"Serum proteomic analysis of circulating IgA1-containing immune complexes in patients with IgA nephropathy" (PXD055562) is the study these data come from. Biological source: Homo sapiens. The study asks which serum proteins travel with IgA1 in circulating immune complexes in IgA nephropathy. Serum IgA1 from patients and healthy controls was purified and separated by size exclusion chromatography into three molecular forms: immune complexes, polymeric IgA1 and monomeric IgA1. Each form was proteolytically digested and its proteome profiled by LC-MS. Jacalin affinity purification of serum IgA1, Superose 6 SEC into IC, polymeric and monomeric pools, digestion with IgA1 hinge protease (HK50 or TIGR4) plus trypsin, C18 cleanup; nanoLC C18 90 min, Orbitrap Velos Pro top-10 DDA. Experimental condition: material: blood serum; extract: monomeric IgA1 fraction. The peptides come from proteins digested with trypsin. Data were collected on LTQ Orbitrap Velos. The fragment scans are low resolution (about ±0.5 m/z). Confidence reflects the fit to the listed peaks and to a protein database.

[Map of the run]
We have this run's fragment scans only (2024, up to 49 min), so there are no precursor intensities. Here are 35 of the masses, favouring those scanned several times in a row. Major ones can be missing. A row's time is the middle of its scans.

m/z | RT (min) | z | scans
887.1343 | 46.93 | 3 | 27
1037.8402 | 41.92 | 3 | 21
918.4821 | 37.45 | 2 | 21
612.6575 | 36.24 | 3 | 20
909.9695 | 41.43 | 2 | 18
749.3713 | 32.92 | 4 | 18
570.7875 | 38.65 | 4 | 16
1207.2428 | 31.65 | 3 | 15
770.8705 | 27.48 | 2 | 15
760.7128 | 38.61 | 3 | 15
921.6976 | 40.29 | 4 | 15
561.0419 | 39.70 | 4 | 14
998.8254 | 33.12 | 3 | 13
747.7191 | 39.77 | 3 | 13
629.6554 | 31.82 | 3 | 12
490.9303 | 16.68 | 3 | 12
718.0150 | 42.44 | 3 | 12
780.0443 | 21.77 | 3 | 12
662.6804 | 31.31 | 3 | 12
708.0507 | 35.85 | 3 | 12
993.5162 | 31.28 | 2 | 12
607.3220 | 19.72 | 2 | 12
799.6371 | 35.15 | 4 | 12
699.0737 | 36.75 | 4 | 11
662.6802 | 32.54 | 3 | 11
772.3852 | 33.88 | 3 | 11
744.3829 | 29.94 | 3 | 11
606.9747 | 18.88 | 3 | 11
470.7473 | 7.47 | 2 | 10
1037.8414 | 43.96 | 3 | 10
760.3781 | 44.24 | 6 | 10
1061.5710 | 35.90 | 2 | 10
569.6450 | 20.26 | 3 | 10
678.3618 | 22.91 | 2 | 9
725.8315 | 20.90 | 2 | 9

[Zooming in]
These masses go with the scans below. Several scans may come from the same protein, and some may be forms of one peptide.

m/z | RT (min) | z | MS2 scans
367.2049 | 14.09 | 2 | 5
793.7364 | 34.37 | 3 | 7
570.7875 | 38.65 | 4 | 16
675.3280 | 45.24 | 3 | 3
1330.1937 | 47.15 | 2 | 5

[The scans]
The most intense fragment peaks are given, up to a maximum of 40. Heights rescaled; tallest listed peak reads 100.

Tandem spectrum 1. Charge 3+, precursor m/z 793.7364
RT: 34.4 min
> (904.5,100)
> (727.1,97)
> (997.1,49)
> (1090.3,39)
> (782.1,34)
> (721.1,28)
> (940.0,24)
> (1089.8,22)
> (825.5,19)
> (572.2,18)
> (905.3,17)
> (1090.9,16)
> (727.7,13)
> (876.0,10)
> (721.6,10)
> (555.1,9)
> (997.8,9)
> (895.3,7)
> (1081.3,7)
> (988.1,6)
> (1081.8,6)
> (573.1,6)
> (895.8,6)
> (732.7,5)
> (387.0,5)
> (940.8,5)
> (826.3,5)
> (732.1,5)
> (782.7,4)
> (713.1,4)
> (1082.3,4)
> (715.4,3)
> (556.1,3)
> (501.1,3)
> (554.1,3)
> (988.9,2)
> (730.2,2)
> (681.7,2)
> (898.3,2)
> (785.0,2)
Assignments: 732.7 (y13 2+) | 782.1 (y14 2+) | 825.5 (y15 2+) | 876.0 (y16 2+) | 904.5 (y17 2+) | 940.0 (y18 2+) | 997.1 (y19 2+) | 1090.3 (y20 2+) | 727.1 (y20 3+) | 387.0 (b3) | 501.1 (b4) | 572.2 (b5) | 730.2 (b7) | 573.1 (b5 M+1)
Best candidate: SLWNAGTSVTCTLNHPSLPPQR
Est. probability: 0.90
Not ruled out: n/a

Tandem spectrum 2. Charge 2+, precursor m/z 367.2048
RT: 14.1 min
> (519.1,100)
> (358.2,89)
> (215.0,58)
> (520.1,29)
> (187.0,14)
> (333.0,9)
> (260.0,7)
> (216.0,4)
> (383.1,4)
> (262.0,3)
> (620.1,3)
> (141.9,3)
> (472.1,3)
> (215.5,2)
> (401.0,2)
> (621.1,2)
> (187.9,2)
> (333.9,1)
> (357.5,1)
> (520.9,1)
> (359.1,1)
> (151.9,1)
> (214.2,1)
Assignments: nothing assigned
Best candidate: unidentified

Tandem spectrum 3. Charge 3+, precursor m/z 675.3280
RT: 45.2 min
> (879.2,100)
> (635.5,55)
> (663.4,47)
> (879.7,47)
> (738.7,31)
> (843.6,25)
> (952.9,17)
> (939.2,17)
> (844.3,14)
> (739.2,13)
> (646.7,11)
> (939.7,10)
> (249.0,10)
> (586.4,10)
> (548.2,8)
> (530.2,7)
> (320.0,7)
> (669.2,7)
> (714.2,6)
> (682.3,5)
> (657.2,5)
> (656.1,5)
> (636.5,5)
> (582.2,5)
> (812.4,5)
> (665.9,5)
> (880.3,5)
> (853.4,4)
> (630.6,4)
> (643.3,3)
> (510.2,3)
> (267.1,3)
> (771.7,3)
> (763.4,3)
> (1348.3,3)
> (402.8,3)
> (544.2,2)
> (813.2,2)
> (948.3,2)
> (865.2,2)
Assignments: 267.1 (y2) | 548.2 (y5) | 948.3 (y18 2+) | 739.2 (b7) | 582.2 (b11 2+) | 646.7 (b12 2+) | 682.3 (b13 2+) | 843.6 (b16 2+) | 879.2 (b17 2+) | 952.9 (b18 2+) | 635.5 (b18 3+) | 249.0 (y2-H2O) | 320.0 (y3-H2O) | 530.2 (y5-H2O) | 714.2 (y7-H2O) | 939.2 (y18-H2O 2+) | 738.7 (b14 2+ or y14 2+)
Best candidate: KGDTFSCMVGHEALPLAFT
Est. probability: 0.99
Not ruled out: n/a

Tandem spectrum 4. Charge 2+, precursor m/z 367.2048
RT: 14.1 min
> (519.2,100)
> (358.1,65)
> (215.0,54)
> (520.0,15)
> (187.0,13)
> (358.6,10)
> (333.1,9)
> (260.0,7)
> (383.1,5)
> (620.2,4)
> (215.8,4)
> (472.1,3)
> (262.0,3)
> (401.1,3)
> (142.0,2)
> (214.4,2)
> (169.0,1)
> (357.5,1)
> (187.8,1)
Assignments: nothing assigned
Best candidate: none found

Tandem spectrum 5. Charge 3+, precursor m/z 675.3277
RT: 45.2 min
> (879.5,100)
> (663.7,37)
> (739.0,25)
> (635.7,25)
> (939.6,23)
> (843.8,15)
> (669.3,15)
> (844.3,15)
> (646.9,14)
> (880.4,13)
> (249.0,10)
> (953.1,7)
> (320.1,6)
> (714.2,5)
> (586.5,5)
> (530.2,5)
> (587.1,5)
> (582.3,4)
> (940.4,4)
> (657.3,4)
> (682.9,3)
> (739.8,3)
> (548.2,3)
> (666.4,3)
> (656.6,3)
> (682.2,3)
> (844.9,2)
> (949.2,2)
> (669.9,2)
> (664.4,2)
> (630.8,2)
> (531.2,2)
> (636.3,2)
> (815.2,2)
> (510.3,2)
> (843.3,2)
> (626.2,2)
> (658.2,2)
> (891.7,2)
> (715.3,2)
Same precursor as scan 3 and at about the same time. The peaks in common include that scan's b11 2+, b12 2+, b13 2+, b16 2+, b17 2+, b18 2+, b18 3+ and y5.
Assignments: 548.2 (y5) | 636.3 (b6) | 582.3 (b11 2+) | 646.9 (b12 2+) | 682.2 (b13 2+) | 843.8 (b16 2+) | 879.5 (b17 2+) | 953.1 (b18 2+) | 635.7 (b18 3+) | 249.0 (y2-H2O) | 320.1 (y3-H2O) | 530.2 (y5-H2O) | 939.6 (y18-H2O 2+) | 669.3 (prec-H2O 3+)
Best candidate: KGDTFSCMVGHEALPLAFT
Est. probability: 0.99
Not ruled out: n/a

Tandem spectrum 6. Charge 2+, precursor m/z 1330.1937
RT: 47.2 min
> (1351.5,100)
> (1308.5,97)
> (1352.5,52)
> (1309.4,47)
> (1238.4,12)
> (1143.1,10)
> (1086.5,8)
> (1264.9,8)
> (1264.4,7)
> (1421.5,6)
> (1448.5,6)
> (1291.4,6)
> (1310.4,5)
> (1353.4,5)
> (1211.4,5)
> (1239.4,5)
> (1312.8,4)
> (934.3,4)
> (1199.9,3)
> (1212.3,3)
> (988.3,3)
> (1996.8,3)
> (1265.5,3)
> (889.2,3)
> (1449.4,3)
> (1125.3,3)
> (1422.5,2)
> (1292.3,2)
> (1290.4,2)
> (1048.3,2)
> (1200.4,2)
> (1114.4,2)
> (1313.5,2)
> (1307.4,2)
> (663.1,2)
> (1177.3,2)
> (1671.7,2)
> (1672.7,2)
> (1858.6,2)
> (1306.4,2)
Assignments: 1114.4 (y10) | 1211.4 (y11) | 1308.5 (y12) | 1421.5 (y13) | 1671.7 (y15) | 1996.8 (y18) | 663.1 (b6) | 889.2 (b8) | 988.3 (b9) | 1125.3 (b10) | 1238.4 (b11) | 1351.5 (b12) | 1448.5 (b13) | 1086.5 (b20 2+) | 1143.1 (b21 2+) | 1199.9 (b22 2+) | 1264.4 (b23 2+) | 1290.4 (y12-H2O) | 1291.4 (y12-NH3) | 1212.3 (y11 M+1) | 1239.4 (b11 M+1) | 1292.3 (y12-NH3 M+1) | 1309.4 (y12 M+1) | 1352.5 (b12 M+1) | 1422.5 (y13 M+1) | 1449.4 (b13 M+1) | 1672.7 (y15 M+1)
Best candidate: SGNTFRPEVHLLPPPSEELALNEL
Est. probability: 0.99
Not ruled out: n/a

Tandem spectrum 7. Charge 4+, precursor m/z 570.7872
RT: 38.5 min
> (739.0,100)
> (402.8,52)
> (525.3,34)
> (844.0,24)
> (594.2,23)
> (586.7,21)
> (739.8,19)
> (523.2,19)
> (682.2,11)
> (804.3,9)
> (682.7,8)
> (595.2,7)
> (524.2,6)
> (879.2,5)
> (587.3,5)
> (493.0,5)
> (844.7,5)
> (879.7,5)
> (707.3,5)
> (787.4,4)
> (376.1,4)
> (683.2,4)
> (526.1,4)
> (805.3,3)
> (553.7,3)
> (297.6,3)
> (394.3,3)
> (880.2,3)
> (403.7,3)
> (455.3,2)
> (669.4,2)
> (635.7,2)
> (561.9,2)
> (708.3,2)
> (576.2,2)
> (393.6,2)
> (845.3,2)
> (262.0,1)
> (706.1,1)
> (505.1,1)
Relative to scan 3, the neutral mass is about 256.16 Da heavier. Shared peaks include scan 3's b13 2+, b16 2+ and b17 2+. Moved by the same mass: that scan's y2 to 523.2 (y4 here), y5 to 804.3 (y7 here).
Assignments: 376.1 (y3) | 523.2 (y4) | 594.2 (y5) | 297.6 (y5 2+) | 707.3 (y6) | 804.3 (y7) | 402.8 (y7 2+) | 682.2 (b13 2+) | 739.0 (b14 2+) | 525.3 (b15 3+) | 844.0 (b16 2+) | 879.2 (b17 2+) | 586.7 (b17 3+) | 524.2 (y4 M+1) | 595.2 (y5 M+1) | 708.3 (y6 M+1) | 805.3 (y7 M+1)
Best candidate: KGDTFSCMVGHEALPLAFTQK
Est. probability: 0.90
Not ruled out: n/a

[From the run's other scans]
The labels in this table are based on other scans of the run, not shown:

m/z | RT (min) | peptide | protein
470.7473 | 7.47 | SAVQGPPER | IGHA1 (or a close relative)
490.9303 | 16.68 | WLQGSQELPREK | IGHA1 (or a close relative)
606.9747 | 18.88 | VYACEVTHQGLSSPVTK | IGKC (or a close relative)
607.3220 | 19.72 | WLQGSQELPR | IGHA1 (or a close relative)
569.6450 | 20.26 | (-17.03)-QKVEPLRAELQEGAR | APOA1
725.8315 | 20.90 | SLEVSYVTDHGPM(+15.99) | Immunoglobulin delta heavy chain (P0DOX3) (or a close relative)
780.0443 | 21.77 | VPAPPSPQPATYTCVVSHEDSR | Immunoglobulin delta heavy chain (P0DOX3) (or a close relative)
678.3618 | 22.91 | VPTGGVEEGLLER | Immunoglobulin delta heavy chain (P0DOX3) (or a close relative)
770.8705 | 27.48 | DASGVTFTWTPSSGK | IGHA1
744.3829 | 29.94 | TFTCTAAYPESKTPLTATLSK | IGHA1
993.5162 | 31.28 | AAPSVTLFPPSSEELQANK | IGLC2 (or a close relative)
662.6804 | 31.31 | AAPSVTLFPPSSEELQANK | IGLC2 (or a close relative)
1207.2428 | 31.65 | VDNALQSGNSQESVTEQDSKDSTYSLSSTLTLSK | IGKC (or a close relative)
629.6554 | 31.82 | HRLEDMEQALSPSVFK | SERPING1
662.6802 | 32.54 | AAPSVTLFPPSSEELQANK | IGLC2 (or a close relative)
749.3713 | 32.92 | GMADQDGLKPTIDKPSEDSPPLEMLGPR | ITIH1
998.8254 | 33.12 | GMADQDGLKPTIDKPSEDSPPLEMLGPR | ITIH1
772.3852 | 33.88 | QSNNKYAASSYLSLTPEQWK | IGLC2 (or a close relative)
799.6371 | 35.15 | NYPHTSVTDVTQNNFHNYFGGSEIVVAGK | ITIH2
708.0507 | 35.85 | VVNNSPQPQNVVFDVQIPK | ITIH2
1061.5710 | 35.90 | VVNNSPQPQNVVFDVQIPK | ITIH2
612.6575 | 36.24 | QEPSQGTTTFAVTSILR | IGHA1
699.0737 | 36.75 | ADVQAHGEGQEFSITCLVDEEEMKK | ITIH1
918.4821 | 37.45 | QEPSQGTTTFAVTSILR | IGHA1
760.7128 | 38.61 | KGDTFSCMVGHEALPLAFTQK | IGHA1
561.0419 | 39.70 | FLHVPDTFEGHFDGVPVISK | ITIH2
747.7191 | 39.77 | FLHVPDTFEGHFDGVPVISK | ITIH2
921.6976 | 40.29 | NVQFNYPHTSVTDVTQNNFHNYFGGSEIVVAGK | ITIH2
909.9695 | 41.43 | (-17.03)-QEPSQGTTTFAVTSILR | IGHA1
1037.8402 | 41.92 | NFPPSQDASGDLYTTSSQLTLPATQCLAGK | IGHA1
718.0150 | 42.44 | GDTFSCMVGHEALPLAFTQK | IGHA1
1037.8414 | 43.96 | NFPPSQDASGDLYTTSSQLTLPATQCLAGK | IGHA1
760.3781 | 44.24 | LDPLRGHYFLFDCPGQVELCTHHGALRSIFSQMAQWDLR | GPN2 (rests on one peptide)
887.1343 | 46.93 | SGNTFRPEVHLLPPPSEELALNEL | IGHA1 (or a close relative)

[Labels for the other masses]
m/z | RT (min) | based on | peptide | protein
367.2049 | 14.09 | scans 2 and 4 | unknown | -
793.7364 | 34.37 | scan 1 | SLWNAGTSVTCTLNHPSLPPQR | Immunoglobulin delta heavy chain (P0DOX3) (or a close relative)
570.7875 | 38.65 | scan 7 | KGDTFSCMVGHEALPLAFTQK | IGHA1
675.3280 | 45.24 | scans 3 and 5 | KGDTFSCMVGHEALPLAFT | IGHA1
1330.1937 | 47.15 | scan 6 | SGNTFRPEVHLLPPPSEELALNEL | IGHA1 (or a close relative)

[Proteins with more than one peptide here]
- Scans 3, 5, 6 and 7: 3 peptides of Immunoglobulin heavy constant alpha 1 (IGHA1, P01876). These scans cover residues 222-245 and 307-327 of its 398 residues. 1 of the peptides could also come from a close relative.